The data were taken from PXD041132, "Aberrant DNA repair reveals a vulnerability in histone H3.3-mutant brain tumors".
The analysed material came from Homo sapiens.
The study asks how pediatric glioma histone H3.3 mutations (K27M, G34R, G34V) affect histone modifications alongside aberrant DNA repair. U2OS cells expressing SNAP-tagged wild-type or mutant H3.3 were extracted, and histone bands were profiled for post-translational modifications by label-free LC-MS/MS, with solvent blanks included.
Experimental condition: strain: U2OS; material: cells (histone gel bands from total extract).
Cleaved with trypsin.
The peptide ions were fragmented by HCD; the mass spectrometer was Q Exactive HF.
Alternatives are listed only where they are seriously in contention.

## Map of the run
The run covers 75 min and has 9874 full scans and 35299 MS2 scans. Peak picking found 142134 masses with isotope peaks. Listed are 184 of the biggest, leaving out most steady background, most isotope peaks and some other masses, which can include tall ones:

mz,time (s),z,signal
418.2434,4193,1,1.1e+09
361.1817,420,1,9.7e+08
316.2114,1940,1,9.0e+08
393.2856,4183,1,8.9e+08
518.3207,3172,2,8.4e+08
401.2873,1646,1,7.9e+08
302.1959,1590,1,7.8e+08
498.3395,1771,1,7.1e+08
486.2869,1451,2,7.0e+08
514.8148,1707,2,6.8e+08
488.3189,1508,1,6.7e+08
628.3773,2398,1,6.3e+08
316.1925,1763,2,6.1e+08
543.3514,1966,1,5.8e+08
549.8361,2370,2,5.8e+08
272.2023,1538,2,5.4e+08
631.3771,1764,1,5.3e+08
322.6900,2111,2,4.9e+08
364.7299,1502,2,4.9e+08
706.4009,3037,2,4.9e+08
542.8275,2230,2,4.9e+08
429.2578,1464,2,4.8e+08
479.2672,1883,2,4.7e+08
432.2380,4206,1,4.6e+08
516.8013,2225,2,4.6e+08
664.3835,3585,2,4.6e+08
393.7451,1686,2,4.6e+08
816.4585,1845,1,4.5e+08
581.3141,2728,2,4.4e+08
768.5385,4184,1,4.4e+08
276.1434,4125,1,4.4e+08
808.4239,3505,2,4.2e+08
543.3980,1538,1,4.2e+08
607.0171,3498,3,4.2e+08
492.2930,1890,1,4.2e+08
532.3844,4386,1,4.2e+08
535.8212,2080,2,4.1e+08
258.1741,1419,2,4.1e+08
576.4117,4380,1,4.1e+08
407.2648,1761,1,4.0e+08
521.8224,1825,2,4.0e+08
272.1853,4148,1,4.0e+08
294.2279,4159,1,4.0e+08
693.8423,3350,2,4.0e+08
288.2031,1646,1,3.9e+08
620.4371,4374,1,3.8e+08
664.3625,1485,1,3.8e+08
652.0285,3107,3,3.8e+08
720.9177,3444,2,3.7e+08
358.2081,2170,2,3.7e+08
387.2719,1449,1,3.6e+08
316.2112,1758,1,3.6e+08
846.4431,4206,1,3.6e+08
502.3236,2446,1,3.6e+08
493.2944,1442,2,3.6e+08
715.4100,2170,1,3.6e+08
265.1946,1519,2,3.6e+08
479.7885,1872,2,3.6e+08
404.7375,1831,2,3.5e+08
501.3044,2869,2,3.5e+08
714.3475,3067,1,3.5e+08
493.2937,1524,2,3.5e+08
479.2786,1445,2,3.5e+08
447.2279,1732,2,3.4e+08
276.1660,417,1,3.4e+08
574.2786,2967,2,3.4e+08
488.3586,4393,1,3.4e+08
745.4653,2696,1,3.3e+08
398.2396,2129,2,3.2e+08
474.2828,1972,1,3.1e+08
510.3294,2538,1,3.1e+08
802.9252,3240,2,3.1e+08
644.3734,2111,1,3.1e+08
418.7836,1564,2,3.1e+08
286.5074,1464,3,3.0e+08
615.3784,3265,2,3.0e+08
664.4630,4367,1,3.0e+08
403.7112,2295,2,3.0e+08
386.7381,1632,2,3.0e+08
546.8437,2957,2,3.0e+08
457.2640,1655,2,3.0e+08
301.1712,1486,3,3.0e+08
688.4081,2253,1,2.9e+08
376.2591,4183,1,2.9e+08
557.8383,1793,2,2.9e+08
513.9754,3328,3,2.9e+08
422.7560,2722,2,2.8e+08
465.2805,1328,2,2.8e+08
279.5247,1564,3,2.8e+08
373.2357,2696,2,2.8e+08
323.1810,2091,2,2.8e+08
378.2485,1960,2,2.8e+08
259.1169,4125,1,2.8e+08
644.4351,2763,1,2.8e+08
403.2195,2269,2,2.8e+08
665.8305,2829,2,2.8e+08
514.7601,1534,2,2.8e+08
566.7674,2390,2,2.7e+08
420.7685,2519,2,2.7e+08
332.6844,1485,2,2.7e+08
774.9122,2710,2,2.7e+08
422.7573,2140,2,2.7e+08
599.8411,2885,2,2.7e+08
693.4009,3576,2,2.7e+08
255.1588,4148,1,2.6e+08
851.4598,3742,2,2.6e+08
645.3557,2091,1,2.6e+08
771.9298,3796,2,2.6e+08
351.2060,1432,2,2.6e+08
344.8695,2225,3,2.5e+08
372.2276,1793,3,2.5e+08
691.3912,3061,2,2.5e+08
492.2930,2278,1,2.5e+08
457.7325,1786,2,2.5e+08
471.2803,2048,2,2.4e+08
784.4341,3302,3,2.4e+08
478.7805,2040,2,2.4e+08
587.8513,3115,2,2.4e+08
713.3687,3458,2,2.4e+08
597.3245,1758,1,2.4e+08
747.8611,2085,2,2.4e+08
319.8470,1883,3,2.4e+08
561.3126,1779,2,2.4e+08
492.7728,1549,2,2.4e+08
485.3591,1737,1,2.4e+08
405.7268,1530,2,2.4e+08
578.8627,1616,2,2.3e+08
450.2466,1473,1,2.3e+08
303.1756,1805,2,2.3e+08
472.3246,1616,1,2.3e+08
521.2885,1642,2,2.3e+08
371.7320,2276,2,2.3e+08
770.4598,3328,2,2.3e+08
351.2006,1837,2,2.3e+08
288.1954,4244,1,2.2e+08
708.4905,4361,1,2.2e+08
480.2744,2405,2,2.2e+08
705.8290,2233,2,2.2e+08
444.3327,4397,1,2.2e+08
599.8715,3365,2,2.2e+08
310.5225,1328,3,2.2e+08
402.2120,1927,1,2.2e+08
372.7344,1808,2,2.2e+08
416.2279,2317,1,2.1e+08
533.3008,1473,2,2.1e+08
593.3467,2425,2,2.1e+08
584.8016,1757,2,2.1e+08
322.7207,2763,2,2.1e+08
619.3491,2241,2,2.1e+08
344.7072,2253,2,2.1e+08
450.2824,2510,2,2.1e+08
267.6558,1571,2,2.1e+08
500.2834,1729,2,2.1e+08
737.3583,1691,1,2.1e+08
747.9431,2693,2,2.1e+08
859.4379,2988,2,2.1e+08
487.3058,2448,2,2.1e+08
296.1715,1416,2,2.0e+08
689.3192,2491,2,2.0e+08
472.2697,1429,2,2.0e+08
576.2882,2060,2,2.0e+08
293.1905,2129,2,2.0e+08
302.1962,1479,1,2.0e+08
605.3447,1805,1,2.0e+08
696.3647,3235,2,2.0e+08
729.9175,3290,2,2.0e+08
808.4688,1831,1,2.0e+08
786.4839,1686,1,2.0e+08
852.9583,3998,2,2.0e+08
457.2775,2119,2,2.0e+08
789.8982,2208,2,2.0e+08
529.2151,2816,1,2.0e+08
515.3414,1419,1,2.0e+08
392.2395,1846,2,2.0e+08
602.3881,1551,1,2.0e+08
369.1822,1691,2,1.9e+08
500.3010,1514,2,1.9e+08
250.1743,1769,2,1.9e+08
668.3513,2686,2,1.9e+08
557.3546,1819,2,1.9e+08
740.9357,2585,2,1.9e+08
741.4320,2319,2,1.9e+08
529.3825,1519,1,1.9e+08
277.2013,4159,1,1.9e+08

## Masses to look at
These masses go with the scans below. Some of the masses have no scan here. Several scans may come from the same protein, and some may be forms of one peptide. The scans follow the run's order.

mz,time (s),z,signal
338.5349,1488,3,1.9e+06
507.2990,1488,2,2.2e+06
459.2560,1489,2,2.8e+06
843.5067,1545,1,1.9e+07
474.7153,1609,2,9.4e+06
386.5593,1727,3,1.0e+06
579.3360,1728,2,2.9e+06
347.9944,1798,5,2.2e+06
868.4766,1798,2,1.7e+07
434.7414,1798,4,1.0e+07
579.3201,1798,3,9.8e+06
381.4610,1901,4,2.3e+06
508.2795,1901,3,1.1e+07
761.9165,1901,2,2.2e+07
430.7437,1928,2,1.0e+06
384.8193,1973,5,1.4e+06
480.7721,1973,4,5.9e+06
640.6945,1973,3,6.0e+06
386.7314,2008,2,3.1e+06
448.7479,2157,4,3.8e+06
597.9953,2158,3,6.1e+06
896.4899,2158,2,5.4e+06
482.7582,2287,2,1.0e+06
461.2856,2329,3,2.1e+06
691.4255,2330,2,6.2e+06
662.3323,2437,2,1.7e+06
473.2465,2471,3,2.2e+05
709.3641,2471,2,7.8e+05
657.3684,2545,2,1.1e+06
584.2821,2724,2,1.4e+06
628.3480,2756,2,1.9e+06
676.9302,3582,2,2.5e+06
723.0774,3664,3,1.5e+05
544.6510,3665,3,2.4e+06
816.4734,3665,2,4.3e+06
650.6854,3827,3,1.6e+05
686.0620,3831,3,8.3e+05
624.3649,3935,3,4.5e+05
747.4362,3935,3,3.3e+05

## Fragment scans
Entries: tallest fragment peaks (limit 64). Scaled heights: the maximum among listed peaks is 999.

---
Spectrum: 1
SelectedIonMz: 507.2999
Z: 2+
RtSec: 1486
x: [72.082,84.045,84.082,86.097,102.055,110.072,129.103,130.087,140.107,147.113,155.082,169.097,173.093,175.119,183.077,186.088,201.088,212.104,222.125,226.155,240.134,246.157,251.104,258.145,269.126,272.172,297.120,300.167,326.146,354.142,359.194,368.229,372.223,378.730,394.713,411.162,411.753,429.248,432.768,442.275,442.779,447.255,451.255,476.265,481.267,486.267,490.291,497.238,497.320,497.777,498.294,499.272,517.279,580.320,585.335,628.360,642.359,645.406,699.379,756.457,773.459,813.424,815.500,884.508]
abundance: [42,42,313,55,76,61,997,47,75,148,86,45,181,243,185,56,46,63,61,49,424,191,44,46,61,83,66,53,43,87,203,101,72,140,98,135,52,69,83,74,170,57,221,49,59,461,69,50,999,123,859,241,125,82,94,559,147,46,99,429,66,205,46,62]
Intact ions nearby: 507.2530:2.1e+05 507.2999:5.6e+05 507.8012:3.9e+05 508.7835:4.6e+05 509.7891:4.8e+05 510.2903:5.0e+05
Likeliest peptide: EKKMPKPR
Conf.: 99%
Peaks accounted for:
175.12	y1
272.17	y2
497.32	y4
628.36	y5
756.46	y6
378.73	y6++
442.78	y7++
258.15	b2
517.28	b4
240.13	b2-H2O
368.23	b3-H2O
499.27	b4-H2O
102.06	a1
498.29	precursor-H2O++
226.16	int PK
84.05	Imm-E-H2O
84.08	Imm-K-NH3

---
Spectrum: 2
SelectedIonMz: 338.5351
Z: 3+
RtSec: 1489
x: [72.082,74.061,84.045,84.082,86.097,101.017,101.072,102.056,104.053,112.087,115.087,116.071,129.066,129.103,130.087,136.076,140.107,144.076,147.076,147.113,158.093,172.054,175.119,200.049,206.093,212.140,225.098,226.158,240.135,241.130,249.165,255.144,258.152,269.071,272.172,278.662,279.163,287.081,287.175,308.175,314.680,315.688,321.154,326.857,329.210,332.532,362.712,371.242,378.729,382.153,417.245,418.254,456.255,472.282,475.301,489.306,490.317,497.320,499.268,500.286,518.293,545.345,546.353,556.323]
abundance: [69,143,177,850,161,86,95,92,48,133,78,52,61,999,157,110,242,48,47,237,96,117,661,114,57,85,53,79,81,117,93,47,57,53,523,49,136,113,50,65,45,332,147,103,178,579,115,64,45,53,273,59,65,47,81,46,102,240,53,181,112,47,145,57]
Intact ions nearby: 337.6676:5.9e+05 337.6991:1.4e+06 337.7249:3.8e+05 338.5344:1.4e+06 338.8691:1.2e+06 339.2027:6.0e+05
Same neutral mass as scan 1, in a different charge state and at about the same time. Shared peaks include that scan's y1, y2, y4 and y6++.
Likeliest peptide: EKKMPKPR
Conf.: 98%
Peaks accounted for:
175.12	y1
272.17	y2
497.32	y4
249.17	y4++
314.68	y5++
378.73	y6++
158.09	y1-NH3
255.14	y2-NH3
240.14	b2-H2O
499.27	b4-H2O
362.71	b6-H2O++
102.06	a1
332.53	precursor-H2O+++
84.05	Imm-E-H2O
84.08	Imm-K-NH3
104.05	Imm-M
112.09	Imm-R-NH3

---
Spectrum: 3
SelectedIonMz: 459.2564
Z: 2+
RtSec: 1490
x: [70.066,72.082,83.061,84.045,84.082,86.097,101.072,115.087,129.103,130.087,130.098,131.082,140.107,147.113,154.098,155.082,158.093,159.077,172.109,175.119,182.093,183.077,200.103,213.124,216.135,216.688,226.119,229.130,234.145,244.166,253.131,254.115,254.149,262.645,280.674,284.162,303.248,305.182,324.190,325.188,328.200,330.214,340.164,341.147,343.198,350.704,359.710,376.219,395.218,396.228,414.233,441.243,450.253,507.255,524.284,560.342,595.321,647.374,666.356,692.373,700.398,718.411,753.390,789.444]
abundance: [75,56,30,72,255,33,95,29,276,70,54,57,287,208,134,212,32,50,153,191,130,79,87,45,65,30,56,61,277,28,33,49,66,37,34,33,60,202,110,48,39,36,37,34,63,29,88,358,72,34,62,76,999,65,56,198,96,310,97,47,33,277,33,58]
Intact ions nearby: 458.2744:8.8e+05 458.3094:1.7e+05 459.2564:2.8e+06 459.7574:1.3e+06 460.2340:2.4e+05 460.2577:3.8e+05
Likeliest peptide: QAASK(+56.03)AASK
Conf.: 90%
Peaks accounted for:
147.11	y1
234.15	y2
305.18	y3
376.22	y4
560.34	y5
280.67	y5++
647.37	y6
324.19	y6++
718.41	y7
359.71	y7++
789.44	y8
200.10	b2
129.10	y1-H2O
130.09	y1-NH3
216.14	y2-H2O
700.40	y7-H2O
350.70	y7-H2O++
182.09	b2-H2O
183.08	b2-NH3
253.13	b3-H2O
254.12	b3-NH3
340.16	b4-H2O
341.15	b4-NH3
524.28	b5-H2O
262.65	b5-H2O++
595.32	b6-H2O
666.36	b7-H2O
753.39	b8-H2O
101.07	a1
172.11	a2
450.25	precursor-H2O++
131.08	int AS-CO
159.08	int AS
325.19	int ASK(+56.03)-H2O
343.20	int ASK(+56.03)
414.23	int AASK(+56.03)
84.05	Imm-Q-NH3
84.08	Imm-K-NH3

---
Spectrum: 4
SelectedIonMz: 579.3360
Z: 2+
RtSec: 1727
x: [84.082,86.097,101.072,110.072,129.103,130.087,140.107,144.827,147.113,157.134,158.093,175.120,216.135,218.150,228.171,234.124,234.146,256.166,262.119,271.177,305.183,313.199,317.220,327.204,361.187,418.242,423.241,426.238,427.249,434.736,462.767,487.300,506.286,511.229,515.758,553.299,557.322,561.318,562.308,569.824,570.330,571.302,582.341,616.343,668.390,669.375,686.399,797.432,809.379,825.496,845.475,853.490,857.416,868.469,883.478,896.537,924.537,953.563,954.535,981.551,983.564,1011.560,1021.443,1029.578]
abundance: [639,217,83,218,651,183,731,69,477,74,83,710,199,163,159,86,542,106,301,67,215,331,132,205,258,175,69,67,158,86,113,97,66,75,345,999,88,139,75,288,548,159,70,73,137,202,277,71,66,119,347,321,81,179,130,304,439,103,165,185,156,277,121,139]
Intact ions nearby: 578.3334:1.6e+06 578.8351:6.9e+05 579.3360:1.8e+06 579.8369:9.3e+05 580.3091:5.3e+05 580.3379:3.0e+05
Likeliest peptide: VGRPTASK(+56.03)ASK
Conf.: 90%
Peaks accounted for:
147.11	y1
234.15	y2
305.18	y3
845.48	y8
423.24	y8++
313.20	b3
582.34	b6
669.38	b7
853.49	b8
427.25	b8++
924.54	b9
462.77	b9++
1011.56	b10
506.29	b10++
130.09	y1-NH3
216.14	y2-H2O
983.56	y9-H2O
418.24	b8-H2O++
129.10	a2
825.50	a8
896.54	a9
570.33	precursor-H2O++
84.08	Imm-K-NH3

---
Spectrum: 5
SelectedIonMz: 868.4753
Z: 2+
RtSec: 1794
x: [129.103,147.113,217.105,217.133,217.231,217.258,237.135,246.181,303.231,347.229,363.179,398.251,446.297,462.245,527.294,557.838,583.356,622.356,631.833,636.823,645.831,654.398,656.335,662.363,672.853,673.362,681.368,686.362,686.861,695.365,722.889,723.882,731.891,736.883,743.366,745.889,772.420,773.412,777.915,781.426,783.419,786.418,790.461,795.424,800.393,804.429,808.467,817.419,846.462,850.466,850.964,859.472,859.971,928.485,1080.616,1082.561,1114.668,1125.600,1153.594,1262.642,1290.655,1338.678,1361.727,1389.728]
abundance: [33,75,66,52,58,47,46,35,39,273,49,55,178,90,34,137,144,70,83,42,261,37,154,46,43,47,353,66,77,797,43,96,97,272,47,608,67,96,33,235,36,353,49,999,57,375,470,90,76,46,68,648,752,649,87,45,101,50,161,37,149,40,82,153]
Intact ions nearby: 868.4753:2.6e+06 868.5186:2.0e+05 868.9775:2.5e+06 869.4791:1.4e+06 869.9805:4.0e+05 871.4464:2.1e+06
Likeliest peptide: AVAREESGKPGAHVTVK
Conf.: 99%
Peaks accounted for:
147.11	y1
246.18	y2
347.23	y3
446.30	y4
583.36	y5
654.40	y6
808.47	y8
1080.62	y11
783.42	y15++
398.25	b4
527.29	b5
656.34	b6
743.37	b7
800.39	b8
928.49	b9
1082.56	b11
1153.59	b12
1290.66	b13
645.83	b13++
1389.73	b14
695.37	b14++
745.89	b15++
795.42	b16++
129.10	y1-H2O
790.46	y8-H2O
636.82	b13-H2O++
686.36	b14-H2O++
736.88	b15-H2O++
786.42	b16-H2O++
1125.60	a12
1361.73	a14
859.47	precursor-H2O++
859.97	precursor-NH3++
237.14	int HV
363.18	int PGAH
462.25	int PGAHV
686.86	b14-H2O++ iso1

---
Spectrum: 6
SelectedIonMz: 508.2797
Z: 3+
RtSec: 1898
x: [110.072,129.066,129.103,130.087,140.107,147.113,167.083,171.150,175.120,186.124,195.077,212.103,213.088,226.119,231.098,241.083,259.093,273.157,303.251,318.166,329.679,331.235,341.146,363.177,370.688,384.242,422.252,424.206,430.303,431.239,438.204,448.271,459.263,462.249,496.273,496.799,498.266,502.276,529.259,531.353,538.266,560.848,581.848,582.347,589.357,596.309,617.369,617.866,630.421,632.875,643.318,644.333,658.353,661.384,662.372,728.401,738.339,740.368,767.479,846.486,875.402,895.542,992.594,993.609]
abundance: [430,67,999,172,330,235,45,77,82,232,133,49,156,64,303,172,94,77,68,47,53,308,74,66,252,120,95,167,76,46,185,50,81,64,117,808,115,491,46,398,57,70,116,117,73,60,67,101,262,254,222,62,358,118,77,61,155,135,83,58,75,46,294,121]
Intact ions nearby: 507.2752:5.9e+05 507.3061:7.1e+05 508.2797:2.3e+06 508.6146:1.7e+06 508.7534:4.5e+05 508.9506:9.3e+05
Likeliest peptide: EESGKPGAHVTVK(+56.03)K
Conf.: 90%
Peaks accounted for:
147.11	y1
331.24	y2
430.30	y3
531.35	y4
630.42	y5
767.48	y6
384.24	y6++
895.54	y8
448.27	y8++
992.59	y9
496.80	y9++
560.85	y10++
589.36	y11++
632.88	y12++
422.25	y12+++
259.09	b2
129.10	y1-H2O
130.09	y1-NH3
241.08	b2-H2O
738.34	b8-H2O
875.40	b9-H2O
438.20	b9-H2O++
538.27	b11-H2O++
231.10	a2
502.28	precursor-H2O+++
129.07	int GA
186.12	int GK
226.12	int PGA
273.16	int SGK
363.18	int PGAH
462.25	int PGAHV
110.07	Imm-H

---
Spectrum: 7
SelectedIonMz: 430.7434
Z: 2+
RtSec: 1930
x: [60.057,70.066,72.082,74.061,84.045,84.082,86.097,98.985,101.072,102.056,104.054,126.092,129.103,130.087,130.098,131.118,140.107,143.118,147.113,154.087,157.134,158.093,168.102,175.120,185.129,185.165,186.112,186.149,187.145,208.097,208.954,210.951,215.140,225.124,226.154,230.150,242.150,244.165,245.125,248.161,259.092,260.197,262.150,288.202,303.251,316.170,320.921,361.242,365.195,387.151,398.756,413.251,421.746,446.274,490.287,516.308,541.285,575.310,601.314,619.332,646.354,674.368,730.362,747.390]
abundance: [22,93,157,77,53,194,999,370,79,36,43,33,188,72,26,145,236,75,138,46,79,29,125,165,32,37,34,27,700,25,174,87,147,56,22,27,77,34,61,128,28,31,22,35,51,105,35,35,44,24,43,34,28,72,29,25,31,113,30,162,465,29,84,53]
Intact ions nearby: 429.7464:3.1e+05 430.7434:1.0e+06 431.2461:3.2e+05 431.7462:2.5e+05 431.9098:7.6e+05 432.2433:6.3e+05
Likeliest peptide: LQEEITK
Conf.: 90%
Peaks accounted for:
147.11	y1
248.16	y2
361.24	y3
490.29	y4
619.33	y5
747.39	y6
242.15	b2
129.10	y1-H2O
130.09	y1-NH3
230.15	y2-H2O
730.36	y6-NH3
365.20	y6-H2O++
225.12	b2-NH3
387.15	int QEE
74.06	Imm-T
84.05	Imm-E-H2O
84.08	Imm-K-NH3
86.10	Imm-L/I
101.07	Imm-Q
102.06	Imm-E

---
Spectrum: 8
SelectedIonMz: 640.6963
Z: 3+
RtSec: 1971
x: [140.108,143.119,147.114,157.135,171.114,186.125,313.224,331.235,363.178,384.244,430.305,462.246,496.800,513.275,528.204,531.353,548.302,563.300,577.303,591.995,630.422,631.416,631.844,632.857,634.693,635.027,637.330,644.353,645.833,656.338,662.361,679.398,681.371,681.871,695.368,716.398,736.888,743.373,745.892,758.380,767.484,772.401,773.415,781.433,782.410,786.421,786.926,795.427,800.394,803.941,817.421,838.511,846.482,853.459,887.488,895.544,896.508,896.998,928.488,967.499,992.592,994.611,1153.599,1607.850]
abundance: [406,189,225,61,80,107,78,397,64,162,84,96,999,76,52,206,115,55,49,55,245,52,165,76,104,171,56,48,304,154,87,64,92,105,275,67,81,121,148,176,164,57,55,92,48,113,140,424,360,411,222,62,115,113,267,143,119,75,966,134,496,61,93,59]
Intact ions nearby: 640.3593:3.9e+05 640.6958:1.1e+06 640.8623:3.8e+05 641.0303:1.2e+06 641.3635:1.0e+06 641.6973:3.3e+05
Against scan 6, the neutral mass is about 397.25 Da heavier. The peaks in common include scan 6's y3, y4, y5, y6, y6++, y8, y9 and y9++. Moved by the same mass: that scan's b2 to 656.34 (b6 here).
Likeliest peptide: AVAREESGKPGAHVTVK(+56.03)K
Conf.: 90%
Peaks accounted for:
147.11	y1
331.24	y2
430.31	y3
531.35	y4
630.42	y5
767.48	y6
384.24	y6++
838.51	y7
895.54	y8
992.59	y9
496.80	y9++
171.11	b2
656.34	b6
743.37	b7
800.39	b8
928.49	b9
513.28	b10++
1153.60	b12
577.30	b12++
645.83	b13++
695.37	b14++
745.89	b15++
795.43	b16++
887.49	b17++
313.22	y2-H2O
736.89	b15-H2O++
786.42	b16-H2O++
143.12	a2
772.40	a8
634.69	precursor-H2O+++
635.03	precursor-NH3+++
186.13	int GK
363.18	int PGAH
462.25	int PGAHV
563.30	int PGAHVT
786.93	b16-H2O++ iso1

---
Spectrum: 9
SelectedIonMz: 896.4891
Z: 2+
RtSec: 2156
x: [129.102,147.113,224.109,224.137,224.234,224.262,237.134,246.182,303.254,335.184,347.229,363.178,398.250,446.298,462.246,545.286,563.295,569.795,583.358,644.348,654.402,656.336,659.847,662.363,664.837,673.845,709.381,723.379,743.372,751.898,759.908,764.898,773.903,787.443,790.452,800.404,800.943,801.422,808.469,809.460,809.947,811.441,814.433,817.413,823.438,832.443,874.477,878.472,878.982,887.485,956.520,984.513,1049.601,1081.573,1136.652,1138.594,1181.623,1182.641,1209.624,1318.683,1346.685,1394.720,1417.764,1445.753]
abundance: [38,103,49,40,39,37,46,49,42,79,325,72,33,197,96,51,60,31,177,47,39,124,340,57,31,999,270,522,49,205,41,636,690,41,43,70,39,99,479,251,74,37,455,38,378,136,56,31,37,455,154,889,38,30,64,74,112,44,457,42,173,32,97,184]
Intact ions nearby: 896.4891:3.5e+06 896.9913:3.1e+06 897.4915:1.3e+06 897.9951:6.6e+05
Compared with scan 5, this peptide measures about 56.03 Da heavier. The peaks in common include that scan's b6, b7, y1, y2, y3, y4, y5 and y8. Shifted by that mass, divided by the ion's charge: scan 5's b9 to 984.51, b11 to 1138.59, b12 to 1209.62, b13 to 1346.69, b13++ to 673.85.
Likeliest peptide: AVAREESGK(+56.03)PGAHVTVK
Conf.: 90%
Peaks accounted for:
147.11	y1
246.18	y2
347.23	y3
446.30	y4
583.36	y5
808.47	y8
1136.65	y11
1394.72	y13
811.44	y15++
398.25	b4
656.34	b6
743.37	b7
984.51	b9
1081.57	b10
1138.59	b11
569.80	b11++
1209.62	b12
1346.69	b13
673.85	b13++
1445.75	b14
723.38	b14++
773.90	b15++
823.44	b16++
129.10	y1-H2O
790.45	y8-H2O
224.14	b3-H2O
664.84	b13-H2O++
764.90	b15-H2O++
814.43	b16-H2O++
956.52	a9
1181.62	a12
1318.68	a13
1417.76	a14
887.49	precursor-H2O++
237.13	int HV
363.18	int PGAH
462.25	int PGAHV
563.30	int PGAHVT

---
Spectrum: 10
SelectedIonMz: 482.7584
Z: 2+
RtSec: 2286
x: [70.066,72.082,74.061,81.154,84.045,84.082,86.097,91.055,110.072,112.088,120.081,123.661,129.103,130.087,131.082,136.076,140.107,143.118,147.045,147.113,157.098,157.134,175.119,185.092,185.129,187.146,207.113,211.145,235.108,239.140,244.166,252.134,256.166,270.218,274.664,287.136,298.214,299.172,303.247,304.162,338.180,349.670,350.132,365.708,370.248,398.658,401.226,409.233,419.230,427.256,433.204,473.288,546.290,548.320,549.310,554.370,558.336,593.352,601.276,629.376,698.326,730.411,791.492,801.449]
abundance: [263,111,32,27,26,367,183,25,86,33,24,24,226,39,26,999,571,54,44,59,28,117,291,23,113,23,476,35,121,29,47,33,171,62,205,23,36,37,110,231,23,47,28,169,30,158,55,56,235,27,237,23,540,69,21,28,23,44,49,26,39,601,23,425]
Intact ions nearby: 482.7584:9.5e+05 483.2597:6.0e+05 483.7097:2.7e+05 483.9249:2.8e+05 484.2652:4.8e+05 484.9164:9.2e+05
Likeliest peptide: YAK(+56.03)LEER
Conf.: 90%
Peaks accounted for:
175.12	y1
304.16	y2
433.20	y3
546.29	y4
730.41	y5
365.71	y5++
801.45	y6
401.23	y6++
235.11	b2
419.23	b3
287.14	y2-NH3
207.11	a2
256.17	int AK(+56.03)
270.22	int K(+56.03)L-CO
298.21	int K(+56.03)L
427.26	int K(+56.03)LE
84.05	Imm-E-H2O
86.10	Imm-L/I
112.09	Imm-R-NH3
136.08	Imm-Y

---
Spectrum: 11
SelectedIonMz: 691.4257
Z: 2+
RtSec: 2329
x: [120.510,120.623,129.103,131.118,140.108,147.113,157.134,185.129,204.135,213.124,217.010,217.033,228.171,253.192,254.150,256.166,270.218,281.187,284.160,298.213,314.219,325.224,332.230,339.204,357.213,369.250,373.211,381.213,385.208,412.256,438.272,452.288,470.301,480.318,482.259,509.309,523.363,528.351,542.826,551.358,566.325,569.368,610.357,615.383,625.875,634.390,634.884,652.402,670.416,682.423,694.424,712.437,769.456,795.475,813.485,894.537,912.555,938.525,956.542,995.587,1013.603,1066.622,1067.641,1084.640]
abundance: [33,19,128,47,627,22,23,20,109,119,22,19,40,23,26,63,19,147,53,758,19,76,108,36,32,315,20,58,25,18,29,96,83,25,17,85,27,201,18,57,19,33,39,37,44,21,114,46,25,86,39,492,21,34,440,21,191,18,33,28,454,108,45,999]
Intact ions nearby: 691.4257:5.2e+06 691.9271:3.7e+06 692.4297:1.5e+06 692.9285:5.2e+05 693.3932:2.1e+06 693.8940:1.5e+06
Likeliest peptide: LK(+56.03)ATVTPSPVKGK
Conf.: 90%
Peaks accounted for:
147.11	y1
204.14	y2
332.23	y3
528.35	y5
615.38	y6
712.44	y7
813.49	y8
912.56	y9
1013.60	y10
1084.64	y11
542.83	y11++
634.88	y12++
298.21	b2
369.25	b3
470.30	b4
569.37	b5
670.42	b6
129.10	y1-H2O
314.22	y3-H2O
694.42	y7-H2O
795.48	y8-H2O
894.54	y9-H2O
995.59	y10-H2O
1066.62	y11-H2O
625.88	y12-H2O++
281.19	b2-NH3
452.29	b4-H2O
551.36	b5-H2O
652.40	b6-H2O
270.22	a2
682.42	precursor-H2O++
228.17	int VK
256.17	int K(+56.03)A
284.16	int SPV
325.22	int PVK
339.20	int K(+56.03)AT-H2O
357.21	int K(+56.03)AT
373.21	int ATVT
381.21	int PSPV
385.21	int VTPS
412.26	int SPVK
509.31	int PSPVK

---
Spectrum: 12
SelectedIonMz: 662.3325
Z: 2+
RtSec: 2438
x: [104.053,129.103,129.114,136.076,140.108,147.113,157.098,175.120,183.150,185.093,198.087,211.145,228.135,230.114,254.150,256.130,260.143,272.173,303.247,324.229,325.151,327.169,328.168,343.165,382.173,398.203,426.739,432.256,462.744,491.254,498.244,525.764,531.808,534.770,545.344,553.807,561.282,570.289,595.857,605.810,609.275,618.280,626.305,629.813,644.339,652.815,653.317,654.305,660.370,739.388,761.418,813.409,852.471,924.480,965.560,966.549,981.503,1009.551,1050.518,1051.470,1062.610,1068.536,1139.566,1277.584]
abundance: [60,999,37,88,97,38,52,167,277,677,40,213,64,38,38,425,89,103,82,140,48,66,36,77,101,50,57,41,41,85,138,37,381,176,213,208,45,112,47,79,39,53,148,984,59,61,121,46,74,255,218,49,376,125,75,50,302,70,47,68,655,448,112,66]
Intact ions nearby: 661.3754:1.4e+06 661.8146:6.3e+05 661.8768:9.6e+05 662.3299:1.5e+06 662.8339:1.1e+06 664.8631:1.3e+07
Likeliest peptide: (+42.01)-AAASGYTDLREK
Conf.: 99%
Peaks accounted for:
147.11	y1
432.26	y3
545.34	y4
660.37	y5
761.42	y6
924.48	y7
462.74	y7++
981.50	y8
491.25	y8++
1068.54	y9
534.77	y9++
1139.57	y10
570.29	y10++
605.81	y11++
185.09	b2
256.13	b3
343.17	b4
129.10	y1-H2O
1050.52	y9-H2O
525.76	y9-H2O++
561.28	y10-H2O++
325.15	b4-H2O
382.17	b5-H2O
157.10	a2
228.14	a3
230.11	int AAS
129.11	Imm-R
136.08	Imm-Y

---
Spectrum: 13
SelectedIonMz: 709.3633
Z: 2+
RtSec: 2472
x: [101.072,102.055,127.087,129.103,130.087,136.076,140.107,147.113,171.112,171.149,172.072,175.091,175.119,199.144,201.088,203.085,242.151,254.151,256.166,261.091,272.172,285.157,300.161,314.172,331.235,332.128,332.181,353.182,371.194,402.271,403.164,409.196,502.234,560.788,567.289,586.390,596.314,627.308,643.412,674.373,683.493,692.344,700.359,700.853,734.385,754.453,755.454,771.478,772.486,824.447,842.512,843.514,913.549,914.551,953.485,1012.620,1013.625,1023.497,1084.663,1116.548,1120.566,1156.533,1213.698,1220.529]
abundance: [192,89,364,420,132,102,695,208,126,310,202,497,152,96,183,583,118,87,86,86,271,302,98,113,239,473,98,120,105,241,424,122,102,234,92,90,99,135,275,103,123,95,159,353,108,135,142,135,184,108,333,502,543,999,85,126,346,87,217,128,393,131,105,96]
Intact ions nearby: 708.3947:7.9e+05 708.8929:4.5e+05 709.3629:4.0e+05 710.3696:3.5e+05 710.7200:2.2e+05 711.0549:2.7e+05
Likeliest peptide: NGLYEIENGRPR
Conf.: 90%
Peaks accounted for:
175.12	y1
272.17	y2
567.29	y9++
172.07	b2
285.16	b3
953.49	y8-NH3
1116.55	y9-NH3
700.36	precursor-H2O++
700.85	precursor-NH3++
102.06	Imm-E
136.08	Imm-Y

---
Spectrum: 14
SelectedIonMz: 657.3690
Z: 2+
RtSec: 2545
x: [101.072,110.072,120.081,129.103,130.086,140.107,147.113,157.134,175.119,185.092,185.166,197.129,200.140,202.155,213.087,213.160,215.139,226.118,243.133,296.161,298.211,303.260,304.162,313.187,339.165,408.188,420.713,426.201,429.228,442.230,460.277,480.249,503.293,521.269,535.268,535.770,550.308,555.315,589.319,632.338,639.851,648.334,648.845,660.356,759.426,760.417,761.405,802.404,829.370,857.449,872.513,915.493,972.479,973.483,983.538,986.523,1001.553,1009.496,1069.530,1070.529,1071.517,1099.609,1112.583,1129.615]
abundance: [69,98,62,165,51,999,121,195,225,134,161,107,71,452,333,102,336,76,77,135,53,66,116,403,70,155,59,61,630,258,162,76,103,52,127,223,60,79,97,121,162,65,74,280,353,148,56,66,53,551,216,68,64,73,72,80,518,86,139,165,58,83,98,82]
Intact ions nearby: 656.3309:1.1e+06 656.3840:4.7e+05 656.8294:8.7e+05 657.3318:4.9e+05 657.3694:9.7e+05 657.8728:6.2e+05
Likeliest peptide: K(+56.03)QEIVAEK(+56.03)EK
Conf.: 90%
Peaks accounted for:
147.11	y1
460.28	y3
589.32	y4
660.36	y5
759.43	y6
872.51	y7
1001.55	y8
1129.62	y9
313.19	b2
442.23	b3
555.32	b4
129.10	y1-H2O
130.09	y1-NH3
983.54	y8-H2O
1112.58	y9-NH3
296.16	b2-NH3
157.13	a1
101.07	Imm-Q

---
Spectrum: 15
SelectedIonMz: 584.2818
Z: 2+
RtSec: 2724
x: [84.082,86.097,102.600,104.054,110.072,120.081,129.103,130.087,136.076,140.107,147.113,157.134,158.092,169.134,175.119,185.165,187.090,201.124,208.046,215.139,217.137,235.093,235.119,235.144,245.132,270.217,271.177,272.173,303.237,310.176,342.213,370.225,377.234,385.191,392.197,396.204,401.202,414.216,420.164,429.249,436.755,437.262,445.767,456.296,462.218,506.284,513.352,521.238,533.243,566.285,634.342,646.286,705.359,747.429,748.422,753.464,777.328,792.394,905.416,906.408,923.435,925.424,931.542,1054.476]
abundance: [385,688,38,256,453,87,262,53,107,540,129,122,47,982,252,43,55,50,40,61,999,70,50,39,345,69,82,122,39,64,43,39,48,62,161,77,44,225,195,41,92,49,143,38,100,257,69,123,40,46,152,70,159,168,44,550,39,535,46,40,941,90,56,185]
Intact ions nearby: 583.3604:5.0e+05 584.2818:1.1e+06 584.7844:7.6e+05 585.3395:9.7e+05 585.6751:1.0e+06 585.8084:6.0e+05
Likeliest peptide: LMMSK(+56.03)ENMK
Conf.: 90%
Peaks accounted for:
147.11	y1
392.20	y3
521.24	y4
705.36	y5
792.39	y6
923.44	y7
462.22	y7++
1054.48	y8
245.13	b2
129.10	y1-H2O
130.09	y1-NH3
905.42	y7-H2O
906.41	y7-NH3
217.14	a2
401.20	int SK(+56.03)E
84.08	Imm-K-NH3
86.10	Imm-L/I
104.05	Imm-M

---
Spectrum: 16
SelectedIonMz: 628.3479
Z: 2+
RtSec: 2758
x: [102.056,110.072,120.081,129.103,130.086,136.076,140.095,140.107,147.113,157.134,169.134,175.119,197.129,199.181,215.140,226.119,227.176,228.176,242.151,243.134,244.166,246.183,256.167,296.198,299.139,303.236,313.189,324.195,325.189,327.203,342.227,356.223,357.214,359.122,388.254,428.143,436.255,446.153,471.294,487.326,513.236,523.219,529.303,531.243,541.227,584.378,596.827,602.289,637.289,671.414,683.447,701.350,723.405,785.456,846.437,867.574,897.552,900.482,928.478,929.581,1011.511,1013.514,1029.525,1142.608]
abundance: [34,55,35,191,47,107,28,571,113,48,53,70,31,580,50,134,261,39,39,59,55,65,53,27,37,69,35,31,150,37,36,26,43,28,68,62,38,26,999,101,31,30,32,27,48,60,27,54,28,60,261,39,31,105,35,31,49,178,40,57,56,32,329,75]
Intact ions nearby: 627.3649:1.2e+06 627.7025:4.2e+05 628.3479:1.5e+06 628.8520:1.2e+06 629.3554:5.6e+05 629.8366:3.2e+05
Likeliest peptide: ILEDNSIPQVK
Conf.: 99%
Peaks accounted for:
147.11	y1
246.18	y2
471.29	y4
584.38	y5
671.41	y6
785.46	y7
900.48	y8
1029.53	y9
1142.61	y10
227.18	b2
356.22	b3
129.10	y1-H2O
130.09	y1-NH3
357.21	y3-NH3
327.20	y6-H2O++
1011.51	y9-H2O
199.18	a2
215.14	int LE-CO
226.12	int PQ
243.13	int LE
325.19	int PQV
359.12	int EDN
446.15	int EDNS
102.06	Imm-E

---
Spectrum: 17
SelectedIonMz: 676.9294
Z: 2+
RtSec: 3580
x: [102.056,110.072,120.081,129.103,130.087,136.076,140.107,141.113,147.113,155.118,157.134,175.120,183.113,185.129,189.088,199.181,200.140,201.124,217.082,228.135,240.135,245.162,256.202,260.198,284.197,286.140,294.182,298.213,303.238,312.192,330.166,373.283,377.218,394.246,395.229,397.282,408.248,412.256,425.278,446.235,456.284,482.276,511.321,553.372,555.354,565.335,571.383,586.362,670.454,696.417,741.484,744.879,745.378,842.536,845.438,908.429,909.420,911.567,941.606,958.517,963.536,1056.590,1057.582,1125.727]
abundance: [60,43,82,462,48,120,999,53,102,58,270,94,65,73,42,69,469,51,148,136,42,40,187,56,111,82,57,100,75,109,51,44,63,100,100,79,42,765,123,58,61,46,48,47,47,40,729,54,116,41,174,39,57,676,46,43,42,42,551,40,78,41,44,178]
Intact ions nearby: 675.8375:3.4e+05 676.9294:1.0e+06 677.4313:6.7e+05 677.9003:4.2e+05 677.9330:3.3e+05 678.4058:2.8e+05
Likeliest peptide: NLK(+56.03)VTAVPTLLK
Conf.: 90%
Peaks accounted for:
147.11	y1
260.20	y2
373.28	y3
571.38	y5
670.45	y6
741.48	y7
842.54	y8
941.61	y9
1125.73	y10
228.14	b2
412.26	b3
511.32	b4
129.10	y1-H2O
130.09	y1-NH3
553.37	y5-H2O
394.25	b3-H2O
395.23	b3-NH3
482.28	b9-NH3++
200.14	a2
183.11	int VT-H2O
201.12	int VT
256.20	int K(+56.03)V-CO
284.20	int K(+56.03)V
294.18	int PTL-H2O
298.21	int LK(+56.03)
312.19	int PTL
397.28	int LK(+56.03)V
425.28	int PTLL
456.28	int K(+56.03)VTA

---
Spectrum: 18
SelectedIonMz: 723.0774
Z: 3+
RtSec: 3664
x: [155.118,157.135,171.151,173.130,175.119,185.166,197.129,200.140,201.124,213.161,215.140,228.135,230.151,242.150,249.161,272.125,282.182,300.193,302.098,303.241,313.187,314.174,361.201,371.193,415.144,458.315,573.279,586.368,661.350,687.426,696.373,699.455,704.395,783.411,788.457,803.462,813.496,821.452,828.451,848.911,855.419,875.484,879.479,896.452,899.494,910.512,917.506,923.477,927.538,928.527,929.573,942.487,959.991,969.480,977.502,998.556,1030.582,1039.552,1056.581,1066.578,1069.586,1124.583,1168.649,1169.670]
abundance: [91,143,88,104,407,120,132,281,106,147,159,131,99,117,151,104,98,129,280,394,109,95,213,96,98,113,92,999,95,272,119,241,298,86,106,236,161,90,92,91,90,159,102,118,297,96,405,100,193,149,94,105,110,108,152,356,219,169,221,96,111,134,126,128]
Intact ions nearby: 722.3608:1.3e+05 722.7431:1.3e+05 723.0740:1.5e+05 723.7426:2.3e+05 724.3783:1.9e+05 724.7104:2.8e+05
Likeliest peptide: TKLDGEK(+56.03)AVLENNLGAAVLR
Conf.: 90%
Peaks accounted for:
175.12	y1
458.32	y4
586.37	y6
699.46	y7
813.50	y8
927.54	y9
1056.58	y10
1169.67	y11
230.15	b2
828.45	b7
899.49	b8
998.56	b9
910.51	y9-NH3
1039.55	y10-NH3
242.15	int LGA
302.10	int DGE
313.19	int LGAA
371.19	int GEK(+56.03)

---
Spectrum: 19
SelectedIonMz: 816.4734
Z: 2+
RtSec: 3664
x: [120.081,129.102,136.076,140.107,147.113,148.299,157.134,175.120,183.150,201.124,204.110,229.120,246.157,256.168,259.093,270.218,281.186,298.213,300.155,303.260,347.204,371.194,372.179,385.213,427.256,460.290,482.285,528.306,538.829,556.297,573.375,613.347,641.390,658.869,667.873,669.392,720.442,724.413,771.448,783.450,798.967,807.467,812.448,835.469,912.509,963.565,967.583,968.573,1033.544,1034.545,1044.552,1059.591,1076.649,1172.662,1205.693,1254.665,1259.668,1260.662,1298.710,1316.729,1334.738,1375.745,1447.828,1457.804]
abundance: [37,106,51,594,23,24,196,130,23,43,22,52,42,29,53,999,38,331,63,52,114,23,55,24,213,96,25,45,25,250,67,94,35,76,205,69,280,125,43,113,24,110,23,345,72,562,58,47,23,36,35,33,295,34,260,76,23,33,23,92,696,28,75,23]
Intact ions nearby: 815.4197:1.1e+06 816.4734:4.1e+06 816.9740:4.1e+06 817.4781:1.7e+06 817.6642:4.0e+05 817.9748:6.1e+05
Likeliest peptide: K(+56.03)IEEIKDFLLTAR
Conf.: 90%
Peaks accounted for:
175.12	y1
246.16	y2
347.20	y3
460.29	y4
573.38	y5
720.44	y6
835.47	y7
963.57	y8
482.29	y8++
1076.65	y9
538.83	y9++
1205.69	y10
1334.74	y11
667.87	y11++
1447.83	y12
724.41	y12++
298.21	b2
427.26	b3
556.30	b4
912.51	b7
1172.66	b9
1316.73	y11-H2O
658.87	y11-H2O++
281.19	b2-NH3
157.13	a1
270.22	a2
528.31	a4
807.47	precursor-H2O++
259.09	int EE
372.18	int IEE
120.08	Imm-F

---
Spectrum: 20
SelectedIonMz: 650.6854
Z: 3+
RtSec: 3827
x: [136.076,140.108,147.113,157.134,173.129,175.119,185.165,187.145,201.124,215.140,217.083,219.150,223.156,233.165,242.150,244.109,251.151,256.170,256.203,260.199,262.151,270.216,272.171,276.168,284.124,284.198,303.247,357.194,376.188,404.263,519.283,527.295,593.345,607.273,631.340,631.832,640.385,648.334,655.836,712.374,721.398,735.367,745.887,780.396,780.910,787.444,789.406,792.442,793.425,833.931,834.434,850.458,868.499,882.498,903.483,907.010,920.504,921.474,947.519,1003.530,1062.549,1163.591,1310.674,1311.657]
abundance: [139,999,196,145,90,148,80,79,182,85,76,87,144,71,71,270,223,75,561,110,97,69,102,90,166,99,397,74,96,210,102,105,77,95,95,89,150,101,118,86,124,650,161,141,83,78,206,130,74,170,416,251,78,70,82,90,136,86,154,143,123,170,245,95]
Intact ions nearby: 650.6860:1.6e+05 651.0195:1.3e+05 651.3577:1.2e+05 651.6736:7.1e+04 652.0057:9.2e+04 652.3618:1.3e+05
Likeliest peptide: K(+56.03)VGWIFTDLVSEDTRK
Conf.: 50%
Other possibilities: (+56.03)-KVGWIFTDLVSEDTRK, 35%
Fragments explained for the leading candidate:
147.11	y1
404.26	y3
519.28	y4
648.33	y5
735.37	y6
834.43	y7
947.52	y8
1062.55	y9
1163.59	y10
1310.67	y11
655.84	y11++
712.37	y12++
833.93	y14++
284.20	b2
527.30	b4
640.39	b5
787.44	b6
1003.53	b8
157.13	a1
256.20	a2
357.19	int GWI

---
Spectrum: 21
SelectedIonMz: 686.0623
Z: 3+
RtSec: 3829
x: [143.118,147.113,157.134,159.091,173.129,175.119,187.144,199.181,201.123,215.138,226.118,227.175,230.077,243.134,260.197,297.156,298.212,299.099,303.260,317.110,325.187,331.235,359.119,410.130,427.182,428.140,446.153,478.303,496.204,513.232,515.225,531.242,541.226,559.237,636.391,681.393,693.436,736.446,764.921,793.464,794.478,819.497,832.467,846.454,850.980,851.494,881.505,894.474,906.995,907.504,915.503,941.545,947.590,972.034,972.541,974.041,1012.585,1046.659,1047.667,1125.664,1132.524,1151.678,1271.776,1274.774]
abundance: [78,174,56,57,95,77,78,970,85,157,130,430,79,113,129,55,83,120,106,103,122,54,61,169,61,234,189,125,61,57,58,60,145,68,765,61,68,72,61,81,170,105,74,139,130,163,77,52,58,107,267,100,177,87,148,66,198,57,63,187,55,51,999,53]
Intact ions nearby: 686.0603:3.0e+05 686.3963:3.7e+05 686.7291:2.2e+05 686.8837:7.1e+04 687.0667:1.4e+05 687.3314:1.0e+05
Compared with scan 16, this peptide measures about 800.48 Da heavier. Shared peaks include that scan's b2 and y1. Moved by the same mass: that scan's y2 to 1046.66 (y9 here), y4 to 1271.78 (y11 here).
Likeliest peptide: ILEDNSIPQVKDIIFAIK
Conf.: 99%
Peaks accounted for:
147.11	y1
260.20	y2
331.24	y3
478.30	y4
819.50	y7
947.59	y8
1046.66	y9
1271.78	y11
636.39	y11++
736.45	y13++
793.46	y14++
850.98	y15++
915.50	y16++
972.03	y17++
227.18	b2
907.00	y16-NH3++
199.18	a2
173.13	int SI-CO
201.12	int SI
215.14	int LE-CO
226.12	int PQ
230.08	int DN
243.13	int LE
299.10	int DNS-H2O
317.11	int DNS
325.19	int PQV
359.12	int EDN
446.15	int EDNS
681.39	int PQVKDI
907.50	y16-NH3++ iso1
972.54	y17++ iso1
1047.67	y9 iso1

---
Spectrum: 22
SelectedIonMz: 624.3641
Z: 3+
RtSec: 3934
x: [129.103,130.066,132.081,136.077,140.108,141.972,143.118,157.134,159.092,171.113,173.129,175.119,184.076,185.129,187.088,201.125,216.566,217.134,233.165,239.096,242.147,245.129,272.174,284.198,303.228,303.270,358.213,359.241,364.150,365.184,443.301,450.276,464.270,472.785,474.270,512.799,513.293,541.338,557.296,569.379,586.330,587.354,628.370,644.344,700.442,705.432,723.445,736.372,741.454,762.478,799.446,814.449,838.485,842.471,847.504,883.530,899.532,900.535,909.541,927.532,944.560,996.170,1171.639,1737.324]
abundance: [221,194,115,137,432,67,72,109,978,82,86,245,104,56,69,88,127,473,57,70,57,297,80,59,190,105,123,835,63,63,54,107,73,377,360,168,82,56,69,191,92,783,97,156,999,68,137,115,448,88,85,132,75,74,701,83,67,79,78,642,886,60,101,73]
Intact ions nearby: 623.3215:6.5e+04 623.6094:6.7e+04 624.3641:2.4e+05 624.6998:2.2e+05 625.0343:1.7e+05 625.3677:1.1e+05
Likeliest peptide: IGIKESLWPFLIDK(+56.03)R
Conf.: 90%
Peaks accounted for:
175.12	y1
359.24	y2
474.27	y3
587.35	y4
700.44	y5
847.50	y6
944.56	y7
472.79	y7++
171.11	b2
284.20	b3
541.34	b5
628.37	b6
741.45	b7
927.53	b8
464.27	b8++
512.80	b9++
586.33	b10++
842.47	y13-NH3++
723.45	b7-H2O
143.12	a2
899.53	a8
173.13	int SL-CO
201.13	int SL
217.13	int PF-CO
245.13	int PF
358.21	int PFL
159.09	Imm-W

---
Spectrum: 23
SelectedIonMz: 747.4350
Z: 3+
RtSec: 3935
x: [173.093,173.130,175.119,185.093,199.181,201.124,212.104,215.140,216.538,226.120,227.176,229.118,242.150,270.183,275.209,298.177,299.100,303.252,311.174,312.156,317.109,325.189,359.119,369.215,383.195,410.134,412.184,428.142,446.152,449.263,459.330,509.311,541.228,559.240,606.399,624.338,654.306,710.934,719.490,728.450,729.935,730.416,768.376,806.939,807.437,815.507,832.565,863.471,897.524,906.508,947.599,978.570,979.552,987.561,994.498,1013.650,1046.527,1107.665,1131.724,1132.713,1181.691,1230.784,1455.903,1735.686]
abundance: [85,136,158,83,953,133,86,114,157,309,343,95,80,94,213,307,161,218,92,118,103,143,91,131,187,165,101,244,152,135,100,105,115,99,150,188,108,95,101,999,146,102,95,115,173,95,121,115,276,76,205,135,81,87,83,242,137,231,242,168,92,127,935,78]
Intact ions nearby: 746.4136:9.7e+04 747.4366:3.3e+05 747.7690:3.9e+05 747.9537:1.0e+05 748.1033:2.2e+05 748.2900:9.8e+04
Against scan 21, the neutral mass is about 184.12 Da heavier. The peaks in common include scan 21's b2. Shifted by that mass, divided by the ion's charge: scan 21's y8 to 1131.72 (y9 here), y9 to 1230.78 (y10 here), y11 to 1455.90 (y12 here), y11++ to 728.45 (y12++ here).
Likeliest peptide: ILEDNSIPQVK(+56.03)DIIFAIKK
Conf.: 90%
Peaks accounted for:
275.21	y2
459.33	y4
606.40	y5
719.49	y6
832.57	y7
947.60	y8
1131.72	y9
1230.78	y10
1455.90	y12
728.45	y12++
227.18	b2
654.31	b6-H2O
768.38	b7-NH3
199.18	a2
173.13	int SI-CO
201.12	int SI
226.12	int PQ
229.12	int DI
298.18	int SIP
299.10	int DNS-H2O
317.11	int DNS
325.19	int PQV
359.12	int EDN
446.15	int EDNS
509.31	int PQVK(+56.03)
624.34	int PQVK(+56.03)D

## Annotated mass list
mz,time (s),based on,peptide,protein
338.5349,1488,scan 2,EKKMPKPR,NUCKS1
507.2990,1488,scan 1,EKKMPKPR,NUCKS1
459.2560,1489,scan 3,QAASK(+56.03)AASK,NUCKS1
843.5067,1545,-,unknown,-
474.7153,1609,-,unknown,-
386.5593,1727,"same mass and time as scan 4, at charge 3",VGRPTASK(+56.03)ASK,NUCKS1
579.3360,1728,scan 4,VGRPTASK(+56.03)ASK,NUCKS1
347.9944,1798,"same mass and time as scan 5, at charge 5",AVAREESGKPGAHVTVK,HNRNPA2B1
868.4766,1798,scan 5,AVAREESGKPGAHVTVK,HNRNPA2B1
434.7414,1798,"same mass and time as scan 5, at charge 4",AVAREESGKPGAHVTVK,HNRNPA2B1
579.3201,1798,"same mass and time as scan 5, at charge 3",AVAREESGKPGAHVTVK,HNRNPA2B1
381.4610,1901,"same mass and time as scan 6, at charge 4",EESGKPGAHVTVK(+56.03)K,HNRNPA2B1
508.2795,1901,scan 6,EESGKPGAHVTVK(+56.03)K,HNRNPA2B1
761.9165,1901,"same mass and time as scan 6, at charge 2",EESGKPGAHVTVK(+56.03)K,HNRNPA2B1
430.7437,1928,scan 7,LQEEITK,-
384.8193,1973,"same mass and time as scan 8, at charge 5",AVAREESGKPGAHVTVK(+56.03)K,HNRNPA2B1
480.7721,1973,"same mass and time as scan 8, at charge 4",AVAREESGKPGAHVTVK(+56.03)K,HNRNPA2B1
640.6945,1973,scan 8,AVAREESGKPGAHVTVK(+56.03)K,HNRNPA2B1
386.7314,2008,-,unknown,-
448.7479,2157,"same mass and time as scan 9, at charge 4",AVAREESGK(+56.03)PGAHVTVK,HNRNPA2B1
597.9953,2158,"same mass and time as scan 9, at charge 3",AVAREESGK(+56.03)PGAHVTVK,HNRNPA2B1
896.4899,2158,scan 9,AVAREESGK(+56.03)PGAHVTVK,HNRNPA2B1
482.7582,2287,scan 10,YAK(+56.03)LEER,ZRANB2
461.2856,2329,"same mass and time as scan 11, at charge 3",LK(+56.03)ATVTPSPVKGK,NUCKS1
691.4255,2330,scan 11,LK(+56.03)ATVTPSPVKGK,NUCKS1
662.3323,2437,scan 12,(+42.01)-AAASGYTDLREK,ALKBH5
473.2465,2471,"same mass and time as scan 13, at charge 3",NGLYEIENGRPR,NUDT9
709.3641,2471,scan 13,NGLYEIENGRPR,NUDT9
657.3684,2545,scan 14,K(+56.03)QEIVAEK(+56.03)EK,CORO1C
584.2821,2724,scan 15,LMMSK(+56.03)ENMK,UBE2V1 (or a close relative)
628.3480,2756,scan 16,ILEDNSIPQVK,PDHB
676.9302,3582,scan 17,NLK(+56.03)VTAVPTLLK,TXNDC17
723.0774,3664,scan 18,TKLDGEK(+56.03)AVLENNLGAAVLR,MAT2B
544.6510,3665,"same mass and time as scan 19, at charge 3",K(+56.03)IEEIKDFLLTAR,RPL38
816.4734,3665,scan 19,K(+56.03)IEEIKDFLLTAR,RPL38
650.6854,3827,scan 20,K(+56.03)VGWIFTDLVSEDTRK (site uncertain),NPLOC4
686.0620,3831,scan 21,ILEDNSIPQVKDIIFAIK,PDHB
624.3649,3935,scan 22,IGIKESLWPFLIDK(+56.03)R,MAT2B
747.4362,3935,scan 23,ILEDNSIPQVK(+56.03)DIIFAIKK,PDHB

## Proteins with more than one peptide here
- Scans 1, 2, 3, 4 and 11: 4 peptides of Nuclear ubiquitous casein and cyclin-dependent kinase substrate 1 (NUCKS1, Q9H1E3). These scans cover residues 94-102, 166-186 and 189-199 of its 243 residues.
- Scans 5, 6, 8 and 9: 3 peptides of Heterogeneous nuclear ribonucleoproteins A2/B1 (HNRNPA2B1, P22626). These scans cover residues 96-113 of its 353 residues.
- Scans 16, 21 and 23: 3 peptides of Pyruvate dehydrogenase E1 component subunit beta, mitochondrial (PDHB, P11177). These scans cover residues 337-355 of its 359 residues.
- Scans 18 and 22: 2 peptides of Methionine adenosyltransferase 2 subunit beta (MAT2B, Q9NZL9). These scans cover residues 162-181 and 313-327 of its 334 residues.